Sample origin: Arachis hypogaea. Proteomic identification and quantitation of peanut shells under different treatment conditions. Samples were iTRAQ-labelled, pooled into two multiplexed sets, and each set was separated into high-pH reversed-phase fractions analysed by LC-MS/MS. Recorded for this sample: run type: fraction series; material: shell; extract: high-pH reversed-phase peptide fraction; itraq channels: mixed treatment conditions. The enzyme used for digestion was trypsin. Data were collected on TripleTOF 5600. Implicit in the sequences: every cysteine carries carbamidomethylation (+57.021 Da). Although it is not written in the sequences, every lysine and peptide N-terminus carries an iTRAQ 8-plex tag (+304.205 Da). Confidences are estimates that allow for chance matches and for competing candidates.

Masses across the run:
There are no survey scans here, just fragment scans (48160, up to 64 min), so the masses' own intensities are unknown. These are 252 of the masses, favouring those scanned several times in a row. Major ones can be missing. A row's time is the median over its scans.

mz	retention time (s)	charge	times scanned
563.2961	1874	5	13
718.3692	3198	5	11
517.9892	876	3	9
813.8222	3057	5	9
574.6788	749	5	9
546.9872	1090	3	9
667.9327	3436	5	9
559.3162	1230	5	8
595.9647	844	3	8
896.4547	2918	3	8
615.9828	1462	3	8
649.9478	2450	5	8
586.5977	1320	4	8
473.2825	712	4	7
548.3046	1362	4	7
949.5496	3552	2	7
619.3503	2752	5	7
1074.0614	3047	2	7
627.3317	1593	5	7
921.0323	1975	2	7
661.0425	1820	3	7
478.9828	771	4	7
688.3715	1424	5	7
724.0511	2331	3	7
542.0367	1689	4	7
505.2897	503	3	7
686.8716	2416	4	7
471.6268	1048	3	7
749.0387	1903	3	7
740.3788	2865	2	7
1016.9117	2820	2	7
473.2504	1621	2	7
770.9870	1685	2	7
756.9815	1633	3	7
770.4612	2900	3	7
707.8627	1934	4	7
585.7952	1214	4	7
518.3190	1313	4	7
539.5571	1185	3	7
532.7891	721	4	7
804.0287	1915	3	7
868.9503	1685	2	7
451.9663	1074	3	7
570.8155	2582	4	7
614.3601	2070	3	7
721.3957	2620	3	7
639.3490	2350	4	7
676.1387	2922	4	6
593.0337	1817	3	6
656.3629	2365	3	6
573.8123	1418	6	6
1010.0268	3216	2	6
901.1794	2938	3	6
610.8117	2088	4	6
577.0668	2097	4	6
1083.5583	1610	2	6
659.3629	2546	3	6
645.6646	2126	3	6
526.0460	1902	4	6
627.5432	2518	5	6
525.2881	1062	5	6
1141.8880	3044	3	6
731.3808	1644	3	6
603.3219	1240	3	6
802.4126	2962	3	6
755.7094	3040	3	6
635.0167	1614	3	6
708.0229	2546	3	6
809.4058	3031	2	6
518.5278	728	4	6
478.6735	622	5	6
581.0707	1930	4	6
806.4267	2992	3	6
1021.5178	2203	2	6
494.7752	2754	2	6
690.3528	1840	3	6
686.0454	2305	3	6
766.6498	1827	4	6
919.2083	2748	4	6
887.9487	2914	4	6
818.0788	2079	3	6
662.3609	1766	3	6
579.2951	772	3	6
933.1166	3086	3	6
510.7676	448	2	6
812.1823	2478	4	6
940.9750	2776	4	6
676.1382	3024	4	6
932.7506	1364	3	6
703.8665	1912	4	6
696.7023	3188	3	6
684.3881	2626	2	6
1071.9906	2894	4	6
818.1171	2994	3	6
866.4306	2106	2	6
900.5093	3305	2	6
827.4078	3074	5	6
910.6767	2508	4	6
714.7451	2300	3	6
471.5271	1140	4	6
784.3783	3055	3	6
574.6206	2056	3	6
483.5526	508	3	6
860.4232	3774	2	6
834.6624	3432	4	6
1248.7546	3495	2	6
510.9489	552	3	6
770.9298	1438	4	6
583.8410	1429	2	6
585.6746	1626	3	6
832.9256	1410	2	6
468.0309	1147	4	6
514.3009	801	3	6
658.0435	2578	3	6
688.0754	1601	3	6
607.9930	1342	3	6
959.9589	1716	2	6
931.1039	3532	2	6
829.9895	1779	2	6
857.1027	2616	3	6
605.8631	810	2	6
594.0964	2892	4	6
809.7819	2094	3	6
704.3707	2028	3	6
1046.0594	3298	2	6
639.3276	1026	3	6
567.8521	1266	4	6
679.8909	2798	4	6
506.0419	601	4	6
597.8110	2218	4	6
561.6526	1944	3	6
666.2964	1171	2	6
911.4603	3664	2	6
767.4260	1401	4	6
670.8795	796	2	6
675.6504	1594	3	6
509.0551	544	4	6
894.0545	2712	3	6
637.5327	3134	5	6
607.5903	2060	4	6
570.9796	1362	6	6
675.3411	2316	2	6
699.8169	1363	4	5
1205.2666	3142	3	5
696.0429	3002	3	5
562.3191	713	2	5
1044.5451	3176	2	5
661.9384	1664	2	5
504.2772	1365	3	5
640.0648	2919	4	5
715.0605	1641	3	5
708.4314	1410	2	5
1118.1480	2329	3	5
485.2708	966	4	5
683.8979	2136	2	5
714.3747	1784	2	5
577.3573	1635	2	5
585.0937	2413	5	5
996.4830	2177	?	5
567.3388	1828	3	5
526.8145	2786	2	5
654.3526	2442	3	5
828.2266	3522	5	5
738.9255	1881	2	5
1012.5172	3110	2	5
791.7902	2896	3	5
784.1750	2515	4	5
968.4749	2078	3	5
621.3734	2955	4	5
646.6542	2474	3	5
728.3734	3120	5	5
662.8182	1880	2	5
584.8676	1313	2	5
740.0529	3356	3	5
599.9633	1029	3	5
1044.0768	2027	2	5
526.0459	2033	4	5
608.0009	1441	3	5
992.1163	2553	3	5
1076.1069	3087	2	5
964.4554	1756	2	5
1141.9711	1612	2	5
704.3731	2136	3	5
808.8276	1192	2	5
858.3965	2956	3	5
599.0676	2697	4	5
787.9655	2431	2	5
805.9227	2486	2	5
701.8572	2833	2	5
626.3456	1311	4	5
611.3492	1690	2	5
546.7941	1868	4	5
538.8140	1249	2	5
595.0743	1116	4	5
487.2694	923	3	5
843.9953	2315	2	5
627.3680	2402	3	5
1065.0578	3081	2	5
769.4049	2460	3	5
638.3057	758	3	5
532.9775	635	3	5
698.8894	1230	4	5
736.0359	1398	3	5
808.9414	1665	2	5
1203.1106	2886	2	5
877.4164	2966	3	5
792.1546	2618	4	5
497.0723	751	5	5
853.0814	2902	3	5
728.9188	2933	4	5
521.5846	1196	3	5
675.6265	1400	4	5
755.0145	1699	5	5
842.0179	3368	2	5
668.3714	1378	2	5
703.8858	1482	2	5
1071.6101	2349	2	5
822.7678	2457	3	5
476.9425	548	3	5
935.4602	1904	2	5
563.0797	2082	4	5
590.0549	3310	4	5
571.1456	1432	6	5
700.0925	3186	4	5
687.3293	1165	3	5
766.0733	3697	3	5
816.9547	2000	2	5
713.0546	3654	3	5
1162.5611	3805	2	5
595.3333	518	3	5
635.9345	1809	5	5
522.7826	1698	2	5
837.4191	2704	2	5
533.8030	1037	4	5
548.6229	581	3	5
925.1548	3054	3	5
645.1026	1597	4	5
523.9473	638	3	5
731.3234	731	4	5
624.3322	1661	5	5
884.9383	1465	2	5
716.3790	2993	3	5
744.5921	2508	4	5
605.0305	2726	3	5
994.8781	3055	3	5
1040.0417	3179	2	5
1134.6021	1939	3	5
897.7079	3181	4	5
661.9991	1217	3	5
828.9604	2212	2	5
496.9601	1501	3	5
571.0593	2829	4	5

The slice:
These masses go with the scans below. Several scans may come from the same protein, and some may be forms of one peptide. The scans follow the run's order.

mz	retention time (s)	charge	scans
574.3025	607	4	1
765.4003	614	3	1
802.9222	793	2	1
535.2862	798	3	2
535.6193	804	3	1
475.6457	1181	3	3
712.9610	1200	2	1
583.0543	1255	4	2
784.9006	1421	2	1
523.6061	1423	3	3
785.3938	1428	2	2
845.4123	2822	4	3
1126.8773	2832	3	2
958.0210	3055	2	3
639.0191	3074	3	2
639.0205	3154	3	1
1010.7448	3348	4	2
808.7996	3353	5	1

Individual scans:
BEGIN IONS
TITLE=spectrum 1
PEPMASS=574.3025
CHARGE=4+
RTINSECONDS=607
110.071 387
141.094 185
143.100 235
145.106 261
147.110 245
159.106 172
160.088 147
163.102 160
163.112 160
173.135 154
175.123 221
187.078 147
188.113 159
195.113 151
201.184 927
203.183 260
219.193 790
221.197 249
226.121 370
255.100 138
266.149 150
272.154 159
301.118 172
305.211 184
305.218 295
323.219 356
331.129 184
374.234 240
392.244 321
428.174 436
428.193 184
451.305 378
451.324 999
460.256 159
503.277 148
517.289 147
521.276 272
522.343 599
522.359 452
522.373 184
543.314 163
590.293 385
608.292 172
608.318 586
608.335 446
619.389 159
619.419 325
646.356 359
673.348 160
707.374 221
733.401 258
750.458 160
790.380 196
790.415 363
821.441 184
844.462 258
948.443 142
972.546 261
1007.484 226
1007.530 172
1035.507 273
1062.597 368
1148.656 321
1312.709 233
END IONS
Fragment annotation: 451.324: y1 | 522.359: y2 | 750.458: y4 | 1062.597: y7 | 392.244: b1 | 608.318: b3 | 707.374: b4 | 821.441: b5 | 1007.484: b7 | 503.277: b2-H2O | 428.174: int. PTND | 305.211: cleaved tag
Candidate peptides:
1. SESVNADPQPTNDLAK - confident, 99%
Source protein: BED-type domain-containing protein (Ahy_A01g001245, A0A445EMG9)

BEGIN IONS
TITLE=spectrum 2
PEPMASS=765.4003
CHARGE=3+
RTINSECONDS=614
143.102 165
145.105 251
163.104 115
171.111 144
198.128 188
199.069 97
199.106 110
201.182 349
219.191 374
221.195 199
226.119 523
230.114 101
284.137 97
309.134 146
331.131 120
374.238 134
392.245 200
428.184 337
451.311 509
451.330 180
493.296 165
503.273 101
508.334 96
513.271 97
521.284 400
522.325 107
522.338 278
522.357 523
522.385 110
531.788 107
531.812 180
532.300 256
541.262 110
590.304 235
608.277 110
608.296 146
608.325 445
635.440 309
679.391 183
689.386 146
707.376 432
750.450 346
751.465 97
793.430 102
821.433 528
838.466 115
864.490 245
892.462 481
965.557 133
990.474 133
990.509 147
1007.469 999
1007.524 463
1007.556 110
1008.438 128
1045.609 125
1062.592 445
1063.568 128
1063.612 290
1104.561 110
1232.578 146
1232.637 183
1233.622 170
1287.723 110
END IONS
Same neutral mass as scan 1, at another charge and at about the same time. The peaks in common include that scan's b1, b3, b4, b5, y2 and y7.
Fragment annotation: 451.311: y1 | 522.357: y2 | 635.440: y3 | 965.557: y6 | 1062.592: y7 | 531.812: y7²⁺ | 1287.723: y9 | 392.245: b1 | 521.284: b2 | 608.325: b3 | 707.376: b4 | 821.433: b5 | 892.462: b6 | 1104.561: b8 | 503.273: b2-H2O | 590.304: b3-H2O | 689.386: b4-H2O | 990.474: b7-NH3 | 493.296: a2 | 679.391: a4 | 793.430: a5 | 541.262: int. PTNDL
Candidate peptides:
1. SESVNADPQPTNDLAK - confident, 99%
Source protein: BED-type domain-containing protein (Ahy_A01g001245, A0A445EMG9)

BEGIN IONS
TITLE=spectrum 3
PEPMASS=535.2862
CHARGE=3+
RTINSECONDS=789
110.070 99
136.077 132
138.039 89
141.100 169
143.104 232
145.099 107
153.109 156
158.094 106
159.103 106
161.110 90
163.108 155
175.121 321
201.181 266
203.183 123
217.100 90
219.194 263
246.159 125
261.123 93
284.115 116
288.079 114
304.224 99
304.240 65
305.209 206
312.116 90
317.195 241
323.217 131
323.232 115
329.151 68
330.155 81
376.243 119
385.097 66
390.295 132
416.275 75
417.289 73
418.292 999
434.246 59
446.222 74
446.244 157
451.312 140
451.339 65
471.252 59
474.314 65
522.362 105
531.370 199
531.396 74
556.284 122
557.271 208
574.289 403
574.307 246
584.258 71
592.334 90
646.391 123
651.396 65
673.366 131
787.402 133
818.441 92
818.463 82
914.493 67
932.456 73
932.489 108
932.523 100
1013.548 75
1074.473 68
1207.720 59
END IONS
Fragment annotation: 175.121: y1 | 246.159: y2 | 317.195: y3 | 159.103: y3²⁺ | 446.244: y4 | 574.289: y5 | 673.366: y6 | 787.402: y7 | 418.292: b1 | 531.370: b2 | 158.094: y1-NH3 | 556.284: y5-H2O | 557.271: y5-NH3 | 914.493: b6-NH3 | 1013.548: b7-NH3 | 390.295: a1
Candidate peptides:
1. IINGDNVQEAAR - confident, 99%
Source protein: Glucose-1-phosphate adenylyltransferase (Ahy_B07g088868, A0A444YFQ5)

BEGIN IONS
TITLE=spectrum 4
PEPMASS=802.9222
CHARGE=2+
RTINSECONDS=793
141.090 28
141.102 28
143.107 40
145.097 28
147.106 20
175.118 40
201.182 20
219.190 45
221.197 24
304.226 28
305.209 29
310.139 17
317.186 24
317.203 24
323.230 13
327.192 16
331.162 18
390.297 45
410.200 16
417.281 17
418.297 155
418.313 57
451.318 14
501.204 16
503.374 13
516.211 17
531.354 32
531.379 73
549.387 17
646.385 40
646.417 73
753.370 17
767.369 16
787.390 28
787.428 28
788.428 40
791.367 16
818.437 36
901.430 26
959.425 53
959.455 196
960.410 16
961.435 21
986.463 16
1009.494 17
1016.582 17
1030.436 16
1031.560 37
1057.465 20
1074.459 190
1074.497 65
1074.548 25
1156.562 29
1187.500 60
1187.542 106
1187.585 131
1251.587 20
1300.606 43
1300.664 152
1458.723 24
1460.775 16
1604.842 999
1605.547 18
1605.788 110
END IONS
Against scan 3, the neutral mass is about 0.99 Da heavier. The peaks in common include that scan's b1, b2, y1 and y7.
Fragment annotation: 175.118: y1 | 787.390: y7 | 959.455: y9 | 1074.497: y10 | 1187.585: y11 | 418.297: b1 | 531.379: b2 | 646.417: b3 | 1031.560: b7 | 1057.465: y10-NH3 | 390.297: a1
Candidate peptides:
1. IIN(deam)GDNVQEAAR - confident, 99%
Source protein: Glucose-1-phosphate adenylyltransferase (Ahy_B07g088868, A0A444YFQ5)

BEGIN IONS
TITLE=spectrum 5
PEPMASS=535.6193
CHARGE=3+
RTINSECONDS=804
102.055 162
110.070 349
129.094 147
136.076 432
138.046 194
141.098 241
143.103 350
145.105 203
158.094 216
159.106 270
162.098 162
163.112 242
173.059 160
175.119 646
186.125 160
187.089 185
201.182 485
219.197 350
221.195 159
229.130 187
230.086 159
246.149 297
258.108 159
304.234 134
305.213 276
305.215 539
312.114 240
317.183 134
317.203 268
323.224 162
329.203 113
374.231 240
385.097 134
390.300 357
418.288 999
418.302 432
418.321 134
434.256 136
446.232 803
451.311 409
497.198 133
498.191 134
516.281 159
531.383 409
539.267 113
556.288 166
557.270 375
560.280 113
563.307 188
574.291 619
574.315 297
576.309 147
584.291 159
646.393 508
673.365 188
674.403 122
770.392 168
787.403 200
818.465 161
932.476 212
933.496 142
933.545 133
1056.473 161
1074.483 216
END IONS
The same neutral mass as scan 4, in a different charge state and at about the same time. The peaks in common include that scan's b1, b2, y1, y7 and y10.
Fragment annotation: 175.119: y1 | 446.232: y4 | 574.291: y5 | 673.365: y6 | 787.403: y7 | 1074.483: y10 | 418.302: b1 | 531.383: b2 | 818.465: b5 | 158.094: y1-NH3 | 229.130: y2-NH3 | 556.288: y5-H2O | 557.270: y5-NH3 | 770.392: y7-NH3 | 1056.473: y10-H2O | 390.300: a1 | 102.055: immonium E | 305.213: cleaved tag
Candidate peptides:
1. IIN(deam)GDNVQEAAR - probable, 90%
Source protein: Glucose-1-phosphate adenylyltransferase (Ahy_B07g088868, A0A444YFQ5)

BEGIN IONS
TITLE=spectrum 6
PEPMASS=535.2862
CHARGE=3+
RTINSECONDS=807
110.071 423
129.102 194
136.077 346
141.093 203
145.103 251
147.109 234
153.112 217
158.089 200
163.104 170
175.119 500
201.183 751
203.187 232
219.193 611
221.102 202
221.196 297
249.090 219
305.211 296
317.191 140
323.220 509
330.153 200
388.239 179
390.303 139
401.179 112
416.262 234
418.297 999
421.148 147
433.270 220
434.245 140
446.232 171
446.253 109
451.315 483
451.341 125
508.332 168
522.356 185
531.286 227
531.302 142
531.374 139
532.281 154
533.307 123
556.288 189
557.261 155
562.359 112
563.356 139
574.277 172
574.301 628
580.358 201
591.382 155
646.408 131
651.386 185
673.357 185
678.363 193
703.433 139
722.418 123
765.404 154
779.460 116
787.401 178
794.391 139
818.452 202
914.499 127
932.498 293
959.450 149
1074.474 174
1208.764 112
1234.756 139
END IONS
The same precursor as scan 3 and at about the same time. Shared peaks include that scan's b1, b2, y1, y3, y4, y5, y6 and y7.
Fragment annotation: 175.119: y1 | 317.191: y3 | 446.232: y4 | 574.301: y5 | 673.357: y6 | 787.401: y7 | 959.450: y9 | 418.297: b1 | 531.374: b2 | 158.089: y1-NH3 | 556.288: y5-H2O | 557.261: y5-NH3 | 914.499: b6-NH3 | 390.303: a1 | 305.211: cleaved tag
Candidate peptides:
1. IINGDNVQEAAR - confident, 99%
Source protein: Glucose-1-phosphate adenylyltransferase (Ahy_B07g088868, A0A444YFQ5)

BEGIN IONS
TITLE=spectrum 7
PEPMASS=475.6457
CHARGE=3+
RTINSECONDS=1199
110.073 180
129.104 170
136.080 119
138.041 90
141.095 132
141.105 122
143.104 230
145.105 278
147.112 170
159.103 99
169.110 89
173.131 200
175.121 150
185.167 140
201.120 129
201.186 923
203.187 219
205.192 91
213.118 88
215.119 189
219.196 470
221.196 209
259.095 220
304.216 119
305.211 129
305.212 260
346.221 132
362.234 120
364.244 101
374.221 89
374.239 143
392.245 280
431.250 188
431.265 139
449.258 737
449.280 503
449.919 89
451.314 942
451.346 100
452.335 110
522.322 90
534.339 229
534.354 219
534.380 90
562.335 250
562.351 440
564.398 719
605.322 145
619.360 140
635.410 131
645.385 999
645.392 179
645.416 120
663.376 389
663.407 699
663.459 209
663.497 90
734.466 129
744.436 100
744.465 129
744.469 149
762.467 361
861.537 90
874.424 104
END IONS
Fragment annotation: 451.314: y1 | 564.398: y2 | 663.459: y3 | 392.245: b1 | 449.258: b2 | 562.351: b3 | 663.407: b4 | 762.467: b5 | 861.537: b6 | 431.250: b2-H2O | 645.385: b4-H2O | 744.465: b5-H2O | 364.244: a1 | 534.354: a3 | 305.212: cleaved tag
Candidate peptides:
1. SGITVVLK - confident, 99%
Source protein: a variant or close relative of Glucose-1-phosphate adenylyltransferase (Ahy_B07g088868, A0A444YFQ5)

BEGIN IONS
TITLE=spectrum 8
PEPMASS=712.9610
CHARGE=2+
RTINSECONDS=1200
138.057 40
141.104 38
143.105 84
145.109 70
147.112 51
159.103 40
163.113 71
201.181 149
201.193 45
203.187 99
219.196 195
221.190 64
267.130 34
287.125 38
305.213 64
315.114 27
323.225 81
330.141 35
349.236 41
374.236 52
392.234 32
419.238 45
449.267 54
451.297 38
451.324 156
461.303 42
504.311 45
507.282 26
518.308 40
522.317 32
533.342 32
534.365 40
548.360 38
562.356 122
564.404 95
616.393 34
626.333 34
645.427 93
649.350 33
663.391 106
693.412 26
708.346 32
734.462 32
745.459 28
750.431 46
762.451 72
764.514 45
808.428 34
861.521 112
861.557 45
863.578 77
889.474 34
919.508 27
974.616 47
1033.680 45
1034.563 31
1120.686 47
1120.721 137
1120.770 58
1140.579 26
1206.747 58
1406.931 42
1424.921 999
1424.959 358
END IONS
Same neutral mass as scan 7, at another charge and at about the same time. Recurring here: scan 7's b2, b3, b4, b6, y1 and y2.
Fragment annotation: 451.324: y1 | 564.404: y2 | 863.578: y5 | 1033.680: y7 | 449.267: b2 | 562.356: b3 | 663.391: b4 | 861.521: b6 | 974.616: b7 | 534.365: a3 | 1424.921: parent | 305.213: cleaved tag
Candidate peptides:
1. SGITVVLK - confident, 98%
Source protein: a variant or close relative of Glucose-1-phosphate adenylyltransferase (Ahy_B07g088868, A0A444YFQ5)

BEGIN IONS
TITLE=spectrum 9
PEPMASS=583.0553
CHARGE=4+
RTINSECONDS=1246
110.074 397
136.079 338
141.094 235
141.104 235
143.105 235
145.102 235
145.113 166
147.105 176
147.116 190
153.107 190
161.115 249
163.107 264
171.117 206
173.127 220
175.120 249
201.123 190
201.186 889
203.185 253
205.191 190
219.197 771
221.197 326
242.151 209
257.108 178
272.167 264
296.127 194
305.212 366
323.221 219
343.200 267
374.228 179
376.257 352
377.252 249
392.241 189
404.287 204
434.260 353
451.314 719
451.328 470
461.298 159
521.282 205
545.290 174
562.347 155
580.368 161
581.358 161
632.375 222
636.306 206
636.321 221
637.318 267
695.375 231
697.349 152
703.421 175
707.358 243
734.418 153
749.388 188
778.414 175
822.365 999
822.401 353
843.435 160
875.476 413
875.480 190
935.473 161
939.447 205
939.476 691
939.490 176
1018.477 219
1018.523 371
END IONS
Fragment annotation: 451.314: y1 | 580.368: y2 | 695.375: y3 | 939.476: y5 | 434.260: b1 | 521.282: b2 | 636.321: b3 | 707.358: b4 | 822.365: b5 | 935.473: b6 | 562.347: y2-H2O | 875.480: y5-CH4SO | 242.151: int. VAA | 343.200: int. TVAA | 305.212: cleaved tag
Candidate peptides:
1. ESDADITVAALPM(ox)DEK - confident, 99%
Source protein: Glucose-1-phosphate adenylyltransferase (Ahy_B07g088868, A0A444YFQ5)

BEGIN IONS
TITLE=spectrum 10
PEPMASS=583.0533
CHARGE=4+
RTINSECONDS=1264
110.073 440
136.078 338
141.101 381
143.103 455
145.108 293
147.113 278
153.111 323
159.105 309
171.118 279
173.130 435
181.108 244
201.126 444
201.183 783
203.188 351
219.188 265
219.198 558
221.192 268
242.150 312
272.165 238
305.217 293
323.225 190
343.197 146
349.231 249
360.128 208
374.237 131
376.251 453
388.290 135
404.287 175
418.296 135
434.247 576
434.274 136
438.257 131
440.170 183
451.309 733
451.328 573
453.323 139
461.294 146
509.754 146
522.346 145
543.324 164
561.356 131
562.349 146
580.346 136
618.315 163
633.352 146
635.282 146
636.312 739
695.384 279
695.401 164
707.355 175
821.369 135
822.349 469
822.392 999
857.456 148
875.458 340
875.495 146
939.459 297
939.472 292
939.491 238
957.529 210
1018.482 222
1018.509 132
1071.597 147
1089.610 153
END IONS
Same precursor as scan 9 and at about the same time. Recurring here: scan 9's b3, b4, y3 and y5.
Fragment annotation: 695.384: y3 | 939.472: y5 | 434.247: b1 | 636.312: b3 | 707.355: b4 | 822.392: b5 | 562.349: y2-H2O | 618.315: b3-H2O | 1018.509: b7-H2O
Candidate peptides:
1. ESDADITVAALPM(ox)DEK - probable, 90%
Source protein: Glucose-1-phosphate adenylyltransferase (Ahy_B07g088868, A0A444YFQ5)

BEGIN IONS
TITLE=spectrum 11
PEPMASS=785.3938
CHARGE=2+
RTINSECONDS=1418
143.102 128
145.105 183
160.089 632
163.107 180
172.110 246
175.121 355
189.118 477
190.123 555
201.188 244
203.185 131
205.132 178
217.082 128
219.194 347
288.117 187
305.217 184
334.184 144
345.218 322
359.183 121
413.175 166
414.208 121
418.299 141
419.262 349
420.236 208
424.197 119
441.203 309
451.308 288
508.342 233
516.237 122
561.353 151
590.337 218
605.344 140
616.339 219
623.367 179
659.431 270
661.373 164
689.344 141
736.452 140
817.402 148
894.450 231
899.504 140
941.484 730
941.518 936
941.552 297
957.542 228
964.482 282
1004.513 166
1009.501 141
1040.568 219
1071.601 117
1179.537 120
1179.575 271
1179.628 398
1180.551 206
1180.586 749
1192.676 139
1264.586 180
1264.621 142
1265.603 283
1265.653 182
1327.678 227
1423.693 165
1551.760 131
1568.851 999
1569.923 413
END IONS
Fragment annotation: 175.121: y1 | 345.218: y3 | 689.344: y7 | 817.402: y8 | 964.482: y9 | 420.236: b1
Candidate peptides:
1. N(deam)WFQGTADAVR - likely, 65%
Source protein: Glucose-1-phosphate adenylyltransferase (Ahy_B07g088868, A0A444YFQ5), if the peptide is right

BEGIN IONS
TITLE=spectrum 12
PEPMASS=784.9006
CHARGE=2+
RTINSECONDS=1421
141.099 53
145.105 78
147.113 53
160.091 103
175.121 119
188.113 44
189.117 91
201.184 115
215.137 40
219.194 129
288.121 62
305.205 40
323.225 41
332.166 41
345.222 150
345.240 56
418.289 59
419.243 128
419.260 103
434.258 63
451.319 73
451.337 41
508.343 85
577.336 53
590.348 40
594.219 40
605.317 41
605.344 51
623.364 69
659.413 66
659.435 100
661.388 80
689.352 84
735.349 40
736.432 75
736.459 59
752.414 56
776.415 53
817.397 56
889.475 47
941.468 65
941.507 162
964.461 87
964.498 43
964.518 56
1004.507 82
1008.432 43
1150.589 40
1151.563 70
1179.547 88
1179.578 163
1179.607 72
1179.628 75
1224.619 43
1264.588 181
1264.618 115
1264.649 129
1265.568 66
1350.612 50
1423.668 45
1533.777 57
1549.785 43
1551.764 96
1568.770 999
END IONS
Fragment annotation: 175.121: y1 | 345.222: y3 | 964.498: y9 | 1150.589: y10 | 419.260: b1 | 605.344: b2 | 752.414: b3 | 1224.619: b8 | 776.415: parent-NH3²⁺
Candidate peptides:
1. NWFQGTADAVR - probable, 90%
Source protein: Glucose-1-phosphate adenylyltransferase (Ahy_B07g088868, A0A444YFQ5)

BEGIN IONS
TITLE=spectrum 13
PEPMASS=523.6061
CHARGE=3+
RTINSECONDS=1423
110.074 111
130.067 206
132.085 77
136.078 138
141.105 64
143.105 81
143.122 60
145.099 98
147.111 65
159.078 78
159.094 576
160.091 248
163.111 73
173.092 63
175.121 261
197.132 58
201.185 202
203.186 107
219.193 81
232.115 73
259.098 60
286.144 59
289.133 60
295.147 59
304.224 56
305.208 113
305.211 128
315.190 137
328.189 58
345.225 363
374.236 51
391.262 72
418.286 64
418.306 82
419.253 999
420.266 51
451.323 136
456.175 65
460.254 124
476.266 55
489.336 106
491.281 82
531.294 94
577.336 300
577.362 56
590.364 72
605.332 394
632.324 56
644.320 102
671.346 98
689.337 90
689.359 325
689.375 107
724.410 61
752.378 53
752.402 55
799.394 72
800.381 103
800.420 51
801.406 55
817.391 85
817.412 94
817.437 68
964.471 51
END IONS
The same neutral mass as scan 12, in a different charge state and at about the same time. Shared peaks include that scan's b1, b2, b3, y1 and y3.
Fragment annotation: 175.121: y1 | 345.225: y3 | 460.254: y4 | 531.294: y5 | 632.324: y6 | 689.359: y7 | 817.412: y8 | 964.471: y9 | 419.253: b1 | 605.332: b2 | 752.402: b3 | 671.346: y7-H2O | 799.394: y8-H2O | 800.381: y8-NH3 | 391.262: a1 | 577.336: a2 | 724.410: a3 | 173.092: int. TA | 159.094: immonium W | 305.211: cleaved tag
Candidate peptides:
1. NWFQGTADAVR - confident, 99%
Source protein: Glucose-1-phosphate adenylyltransferase (Ahy_B07g088868, A0A444YFQ5)

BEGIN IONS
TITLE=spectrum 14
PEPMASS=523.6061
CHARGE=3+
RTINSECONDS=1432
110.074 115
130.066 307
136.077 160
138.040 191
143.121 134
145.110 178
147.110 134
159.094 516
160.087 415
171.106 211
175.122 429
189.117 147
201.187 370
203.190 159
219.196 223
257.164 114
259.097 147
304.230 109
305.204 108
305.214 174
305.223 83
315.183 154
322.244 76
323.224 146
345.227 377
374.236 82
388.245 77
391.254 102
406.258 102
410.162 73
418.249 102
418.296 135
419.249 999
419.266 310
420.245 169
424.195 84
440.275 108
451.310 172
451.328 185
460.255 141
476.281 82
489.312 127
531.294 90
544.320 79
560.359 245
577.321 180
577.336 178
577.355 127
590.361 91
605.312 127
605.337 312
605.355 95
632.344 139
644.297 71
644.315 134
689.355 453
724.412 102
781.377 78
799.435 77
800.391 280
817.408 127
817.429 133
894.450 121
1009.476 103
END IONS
Same precursor as scan 13 and at about the same time. Shared peaks include that scan's b1, b2, y1, y3, y4, y5, y7 and y8.
Fragment annotation: 175.122: y1 | 345.227: y3 | 460.255: y4 | 531.294: y5 | 632.344: y6 | 689.355: y7 | 817.408: y8 | 419.249: b1 | 605.337: b2 | 257.164: y2-NH3 | 800.391: y8-NH3 | 391.254: a1 | 577.336: a2 | 724.412: a3 | 159.094: immonium W | 305.214: cleaved tag
Candidate peptides:
1. NWFQGTADAVR - confident, 99%
Source protein: Glucose-1-phosphate adenylyltransferase (Ahy_B07g088868, A0A444YFQ5)

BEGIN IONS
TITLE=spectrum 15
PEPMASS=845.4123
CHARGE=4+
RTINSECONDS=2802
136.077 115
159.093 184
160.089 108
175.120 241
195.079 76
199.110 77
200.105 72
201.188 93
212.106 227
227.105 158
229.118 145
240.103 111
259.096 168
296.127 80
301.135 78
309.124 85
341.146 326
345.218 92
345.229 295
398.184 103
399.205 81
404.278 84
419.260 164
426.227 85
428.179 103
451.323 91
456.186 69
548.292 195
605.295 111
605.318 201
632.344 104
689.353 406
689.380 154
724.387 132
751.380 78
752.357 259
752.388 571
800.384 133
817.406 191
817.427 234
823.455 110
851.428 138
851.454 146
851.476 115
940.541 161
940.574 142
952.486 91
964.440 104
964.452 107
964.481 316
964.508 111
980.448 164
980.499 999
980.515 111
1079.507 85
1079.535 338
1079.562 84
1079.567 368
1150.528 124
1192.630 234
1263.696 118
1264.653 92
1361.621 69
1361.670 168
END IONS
Relative to scan 13, the neutral mass is about 1809.82 Da heavier. Shared peaks include scan 13's b1, y1, y3, y7, y8 and y9.
Fragment annotation: 175.120: y1 | 345.229: y3 | 632.344: y6 | 689.353: y7 | 817.427: y8 | 964.481: y9 | 1361.670: y12 | 419.260: b1 | 548.292: b2 | 605.318: b3 | 752.388: b4 | 851.454: b5 | 980.499: b6 | 1079.567: b7 | 1192.630: b8 | 1263.696: b9 | 800.384: y8-NH3 | 200.105: int. AQ | 229.118: int. VE | 341.146: int. PEN | 398.184: int. PNW | 428.179: int. SPEN | 159.093: immonium W
Candidate peptides:
1. NEGFVEVLAAQQSPENPNWFQGTADAVR - confident, 99%
Source protein: Glucose-1-phosphate adenylyltransferase (Ahy_B07g088868, A0A444YFQ5)

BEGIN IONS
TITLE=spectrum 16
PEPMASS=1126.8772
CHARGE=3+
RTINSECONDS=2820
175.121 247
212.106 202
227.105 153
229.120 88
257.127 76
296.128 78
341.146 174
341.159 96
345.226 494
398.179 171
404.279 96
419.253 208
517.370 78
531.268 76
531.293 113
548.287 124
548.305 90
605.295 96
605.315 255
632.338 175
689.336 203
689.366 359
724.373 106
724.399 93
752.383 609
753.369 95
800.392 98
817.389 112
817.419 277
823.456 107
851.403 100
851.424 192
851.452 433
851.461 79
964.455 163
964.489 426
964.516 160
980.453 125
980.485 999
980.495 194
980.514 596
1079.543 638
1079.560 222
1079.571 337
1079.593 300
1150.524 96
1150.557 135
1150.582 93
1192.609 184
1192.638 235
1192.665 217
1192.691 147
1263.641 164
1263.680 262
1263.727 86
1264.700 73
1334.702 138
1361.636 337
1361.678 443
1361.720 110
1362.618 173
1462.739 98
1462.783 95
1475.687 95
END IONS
The same neutral mass as scan 15, at another charge and at about the same time. The peaks in common include that scan's b9, y1, y3, y6, y7, y8, y9 and y12.
Fragment annotation: 175.121: y1 | 345.226: y3 | 531.293: y5 | 632.338: y6 | 689.366: y7 | 817.419: y8 | 964.489: y9 | 1150.557: y10 | 1361.678: y12 | 1475.687: y13 | 851.403: y15²⁺ | 419.253: b1 | 548.305: b2 | 605.315: b3 | 752.383: b4 | 851.461: b5 | 980.495: b6 | 1079.571: b7 | 1192.665: b8 | 1263.680: b9 | 1334.702: b10 | 1462.783: b11 | 800.392: y8-NH3 | 531.268: b2-NH3 | 724.399: a4 | 212.106: int. NP | 227.105: int. PE | 229.120: int. VE | 257.127: int. QQ | 341.146: int. PEN
Candidate peptides:
1. NEGFVEVLAAQQSPENPNWFQGTADAVR - confident, 99%
Source protein: Glucose-1-phosphate adenylyltransferase (Ahy_B07g088868, A0A444YFQ5)

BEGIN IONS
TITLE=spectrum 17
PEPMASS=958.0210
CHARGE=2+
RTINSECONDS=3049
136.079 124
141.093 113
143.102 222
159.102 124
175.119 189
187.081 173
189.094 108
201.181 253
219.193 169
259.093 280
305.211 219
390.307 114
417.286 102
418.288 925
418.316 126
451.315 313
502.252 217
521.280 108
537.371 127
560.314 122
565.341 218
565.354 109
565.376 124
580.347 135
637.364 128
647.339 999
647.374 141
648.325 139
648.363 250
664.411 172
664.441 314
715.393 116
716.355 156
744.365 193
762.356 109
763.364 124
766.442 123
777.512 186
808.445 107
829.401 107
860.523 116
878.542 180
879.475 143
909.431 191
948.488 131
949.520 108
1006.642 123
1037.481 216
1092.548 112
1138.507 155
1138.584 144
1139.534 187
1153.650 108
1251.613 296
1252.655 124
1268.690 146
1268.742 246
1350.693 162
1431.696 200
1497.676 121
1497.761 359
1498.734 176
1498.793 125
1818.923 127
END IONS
Fragment annotation: 175.119: y1 | 560.314: y5 | 647.339: y6 | 762.356: y7 | 909.431: y8 | 1037.481: y9 | 1251.613: y11 | 1350.693: y12 | 1497.761: y13 | 418.288: b1 | 565.354: b2 | 664.441: b3 | 777.512: b4 | 1006.642: b6 | 1268.742: b8 | 744.365: y7-H2O | 390.307: a1 | 537.371: a2 | 949.520: parent-NH3²⁺ | 305.211: cleaved tag
Candidate peptides:
1. IFVLTQFN(deam)SASLNR - probable, 95%
Source protein: a variant or close relative of Glucose-1-phosphate adenylyltransferase (Ahy_B07g088868, A0A444YFQ5)

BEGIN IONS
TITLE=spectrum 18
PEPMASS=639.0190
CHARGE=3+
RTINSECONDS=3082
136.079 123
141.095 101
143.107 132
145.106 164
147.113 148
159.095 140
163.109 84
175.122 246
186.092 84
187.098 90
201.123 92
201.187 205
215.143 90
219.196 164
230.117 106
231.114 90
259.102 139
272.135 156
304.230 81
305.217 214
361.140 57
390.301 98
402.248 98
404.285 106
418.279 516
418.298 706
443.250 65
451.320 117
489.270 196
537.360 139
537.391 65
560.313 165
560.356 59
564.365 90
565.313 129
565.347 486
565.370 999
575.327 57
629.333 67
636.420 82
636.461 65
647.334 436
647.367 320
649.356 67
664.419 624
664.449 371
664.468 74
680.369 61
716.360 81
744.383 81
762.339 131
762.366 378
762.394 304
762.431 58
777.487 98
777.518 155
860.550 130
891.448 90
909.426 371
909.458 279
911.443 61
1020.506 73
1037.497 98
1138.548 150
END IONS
Same neutral mass as scan 17, at another charge. The peaks in common include that scan's b1, b4, y1, y5, y7 and y9.
Fragment annotation: 175.122: y1 | 402.248: y3 | 489.270: y4 | 560.313: y5 | 762.366: y7 | 909.458: y8 | 1037.497: y9 | 1138.548: y10 | 418.298: b1 | 565.370: b2 | 777.518: b4 | 272.135: y2-NH3 | 629.333: y6-H2O | 891.448: y8-H2O | 860.550: b5-H2O | 390.301: a1 | 537.360: a2
Candidate peptides:
1. IFVLTQFN(deam)SASLNR - confident, 98%
Source protein: a variant or close relative of Glucose-1-phosphate adenylyltransferase (Ahy_B07g088868, A0A444YFQ5)

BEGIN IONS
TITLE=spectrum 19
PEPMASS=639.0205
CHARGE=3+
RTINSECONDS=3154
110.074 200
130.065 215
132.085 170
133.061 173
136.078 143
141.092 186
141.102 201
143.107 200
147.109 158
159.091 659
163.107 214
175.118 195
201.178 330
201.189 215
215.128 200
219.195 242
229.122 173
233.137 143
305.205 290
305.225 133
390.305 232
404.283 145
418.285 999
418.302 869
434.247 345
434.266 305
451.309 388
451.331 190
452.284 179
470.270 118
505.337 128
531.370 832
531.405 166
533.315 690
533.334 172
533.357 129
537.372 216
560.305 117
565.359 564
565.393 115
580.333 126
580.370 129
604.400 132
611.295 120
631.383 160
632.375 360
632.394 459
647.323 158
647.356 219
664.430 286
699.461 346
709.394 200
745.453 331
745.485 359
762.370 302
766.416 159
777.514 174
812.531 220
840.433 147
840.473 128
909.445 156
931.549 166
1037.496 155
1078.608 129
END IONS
Same precursor as scan 18. Recurring here: that scan's b1, b2, b4, y1, y5, y7, y8 and y9.
Fragment annotation: 175.118: y1 | 560.305: y5 | 647.356: y6 | 762.370: y7 | 909.445: y8 | 1037.496: y9 | 418.302: b1 | 565.359: b2 | 664.430: b3 | 777.514: b4 | 390.305: a1 | 537.372: a2
Candidate peptides:
1. IFVLTQFN(deam)SASLNR - confident, 98%
Source protein: a variant or close relative of Glucose-1-phosphate adenylyltransferase (Ahy_B07g088868, A0A444YFQ5)

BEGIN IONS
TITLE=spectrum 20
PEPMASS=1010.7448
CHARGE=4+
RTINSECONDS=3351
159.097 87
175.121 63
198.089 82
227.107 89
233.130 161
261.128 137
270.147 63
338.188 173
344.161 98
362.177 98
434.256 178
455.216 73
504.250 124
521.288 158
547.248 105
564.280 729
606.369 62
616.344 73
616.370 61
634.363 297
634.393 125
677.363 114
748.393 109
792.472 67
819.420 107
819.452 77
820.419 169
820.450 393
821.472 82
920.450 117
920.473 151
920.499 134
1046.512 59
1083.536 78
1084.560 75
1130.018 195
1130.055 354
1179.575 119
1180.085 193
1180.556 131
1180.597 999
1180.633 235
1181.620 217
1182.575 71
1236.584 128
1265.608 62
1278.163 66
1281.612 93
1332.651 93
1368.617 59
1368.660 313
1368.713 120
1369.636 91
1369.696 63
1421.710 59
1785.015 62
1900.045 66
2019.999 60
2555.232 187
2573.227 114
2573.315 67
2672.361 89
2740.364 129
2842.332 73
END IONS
Fragment annotation: 175.121: y1 | 338.188: y2 | 564.280: y4 | 677.363: y5 | 748.393: y6 | 819.420: y7 | 920.473: y8 | 1083.536: y9 | 1180.597: y10 | 1368.660: y12 | 434.256: b1 | 521.288: b2 | 634.363: b3 | 820.450: b4 | 1785.015: b12 | 1900.045: b13 | 1130.055: b16²⁺ | 1179.575: b17²⁺ | 2573.227: b19 | 2672.361: b20 | 547.248: y4-NH3 | 616.370: b3-H2O | 2555.232: b19-H2O | 1421.710: b22-H2O²⁺ | 606.369: a3 | 455.216: int. PELD | 1180.085: b17²⁺ 13C
Candidate peptides:
1. ESLWPELDQLLRDEDDVNTVSTPYTAAIPEYR - confident, 99%
Source protein: NADPH--cytochrome P450 reductase (Ahy_A07g033371, A0A445C920)

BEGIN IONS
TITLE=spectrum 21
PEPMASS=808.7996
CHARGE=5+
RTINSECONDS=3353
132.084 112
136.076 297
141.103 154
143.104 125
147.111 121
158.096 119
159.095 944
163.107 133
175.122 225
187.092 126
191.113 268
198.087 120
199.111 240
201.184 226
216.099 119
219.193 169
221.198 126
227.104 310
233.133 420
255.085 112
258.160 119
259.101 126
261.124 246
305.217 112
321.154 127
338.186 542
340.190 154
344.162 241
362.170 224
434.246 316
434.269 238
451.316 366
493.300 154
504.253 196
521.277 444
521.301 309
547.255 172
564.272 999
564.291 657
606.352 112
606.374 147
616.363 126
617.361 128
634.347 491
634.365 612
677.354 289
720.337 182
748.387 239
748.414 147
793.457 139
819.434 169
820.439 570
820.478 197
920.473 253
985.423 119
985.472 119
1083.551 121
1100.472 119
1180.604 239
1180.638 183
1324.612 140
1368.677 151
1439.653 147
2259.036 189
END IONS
Same neutral mass as scan 20, in a different charge state and at about the same time. The peaks in common include that scan's y4, y5, y6, y7, y8, y9, y10 and y12.
Fragment annotation: 175.122: y1 | 338.186: y2 | 564.272: y4 | 677.354: y5 | 748.387: y6 | 819.434: y7 | 920.473: y8 | 1083.551: y9 | 1180.604: y10 | 1368.677: y12 | 434.246: b1 | 521.277: b2 | 634.365: b3 | 820.439: b4 | 321.154: y2-NH3 | 547.255: y4-NH3 | 616.363: b3-H2O | 493.300: a2 | 606.374: a3 | 362.170: int. TPY | 136.076: immonium Y
Candidate peptides:
1. ESLWPELDQLLRDEDDVNTVSTPYTAAIPEYR - probable, 90%
Source protein: NADPH--cytochrome P450 reductase (Ahy_A07g033371, A0A445C920)

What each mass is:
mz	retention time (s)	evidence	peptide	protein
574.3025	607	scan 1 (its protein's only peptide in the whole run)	SESVNADPQPTNDLAK	BED-type domain-containing protein (A0A445EMG9) (rests on one peptide)
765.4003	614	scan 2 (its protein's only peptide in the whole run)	SESVNADPQPTNDLAK	BED-type domain-containing protein (A0A445EMG9) (rests on one peptide)
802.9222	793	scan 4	IIN(deam)GDNVQEAAR	Glucose-1-phosphate adenylyltransferase (A0A444YFQ5)
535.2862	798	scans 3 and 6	IINGDNVQEAAR	Glucose-1-phosphate adenylyltransferase (A0A444YFQ5)
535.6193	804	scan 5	IIN(deam)GDNVQEAAR	Glucose-1-phosphate adenylyltransferase (A0A444YFQ5)
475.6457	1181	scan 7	SGITVVLK	a variant or close relative of Glucose-1-phosphate adenylyltransferase (A0A444YFQ5)
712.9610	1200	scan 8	SGITVVLK	a variant or close relative of Glucose-1-phosphate adenylyltransferase (A0A444YFQ5)
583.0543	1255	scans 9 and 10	ESDADITVAALPM(ox)DEK	Glucose-1-phosphate adenylyltransferase (A0A444YFQ5)
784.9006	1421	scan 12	NWFQGTADAVR	Glucose-1-phosphate adenylyltransferase (A0A444YFQ5)
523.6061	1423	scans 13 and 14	NWFQGTADAVR	Glucose-1-phosphate adenylyltransferase (A0A444YFQ5)
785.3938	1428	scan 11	N(deam)WFQGTADAVR (uncertain)	Glucose-1-phosphate adenylyltransferase (A0A444YFQ5), if the peptide is right
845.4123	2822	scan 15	NEGFVEVLAAQQSPENPNWFQGTADAVR	Glucose-1-phosphate adenylyltransferase (A0A444YFQ5)
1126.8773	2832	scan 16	NEGFVEVLAAQQSPENPNWFQGTADAVR	Glucose-1-phosphate adenylyltransferase (A0A444YFQ5)
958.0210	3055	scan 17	IFVLTQFN(deam)SASLNR	a variant or close relative of Glucose-1-phosphate adenylyltransferase (A0A444YFQ5)
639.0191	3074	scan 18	IFVLTQFN(deam)SASLNR	a variant or close relative of Glucose-1-phosphate adenylyltransferase (A0A444YFQ5)
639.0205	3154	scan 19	IFVLTQFN(deam)SASLNR	a variant or close relative of Glucose-1-phosphate adenylyltransferase (A0A444YFQ5)
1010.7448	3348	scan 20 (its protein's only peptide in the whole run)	ESLWPELDQLLRDEDDVNTVSTPYTAAIPEYR	NADPH--cytochrome P450 reductase (A0A445C920) (rests on one peptide)
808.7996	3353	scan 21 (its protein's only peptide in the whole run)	ESLWPELDQLLRDEDDVNTVSTPYTAAIPEYR	NADPH--cytochrome P450 reductase (A0A445C920) (rests on one peptide)

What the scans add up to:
- Scans 3, 4, 5, 6, 7, 8, 9, 10, 12, 13, 14, 15, 16, 17, 18 and 19: 6 peptides of Glucose-1-phosphate adenylyltransferase (Ahy_B07g088868, A0A444YFQ5) or of its close relatives. Scan 11 may belong here too.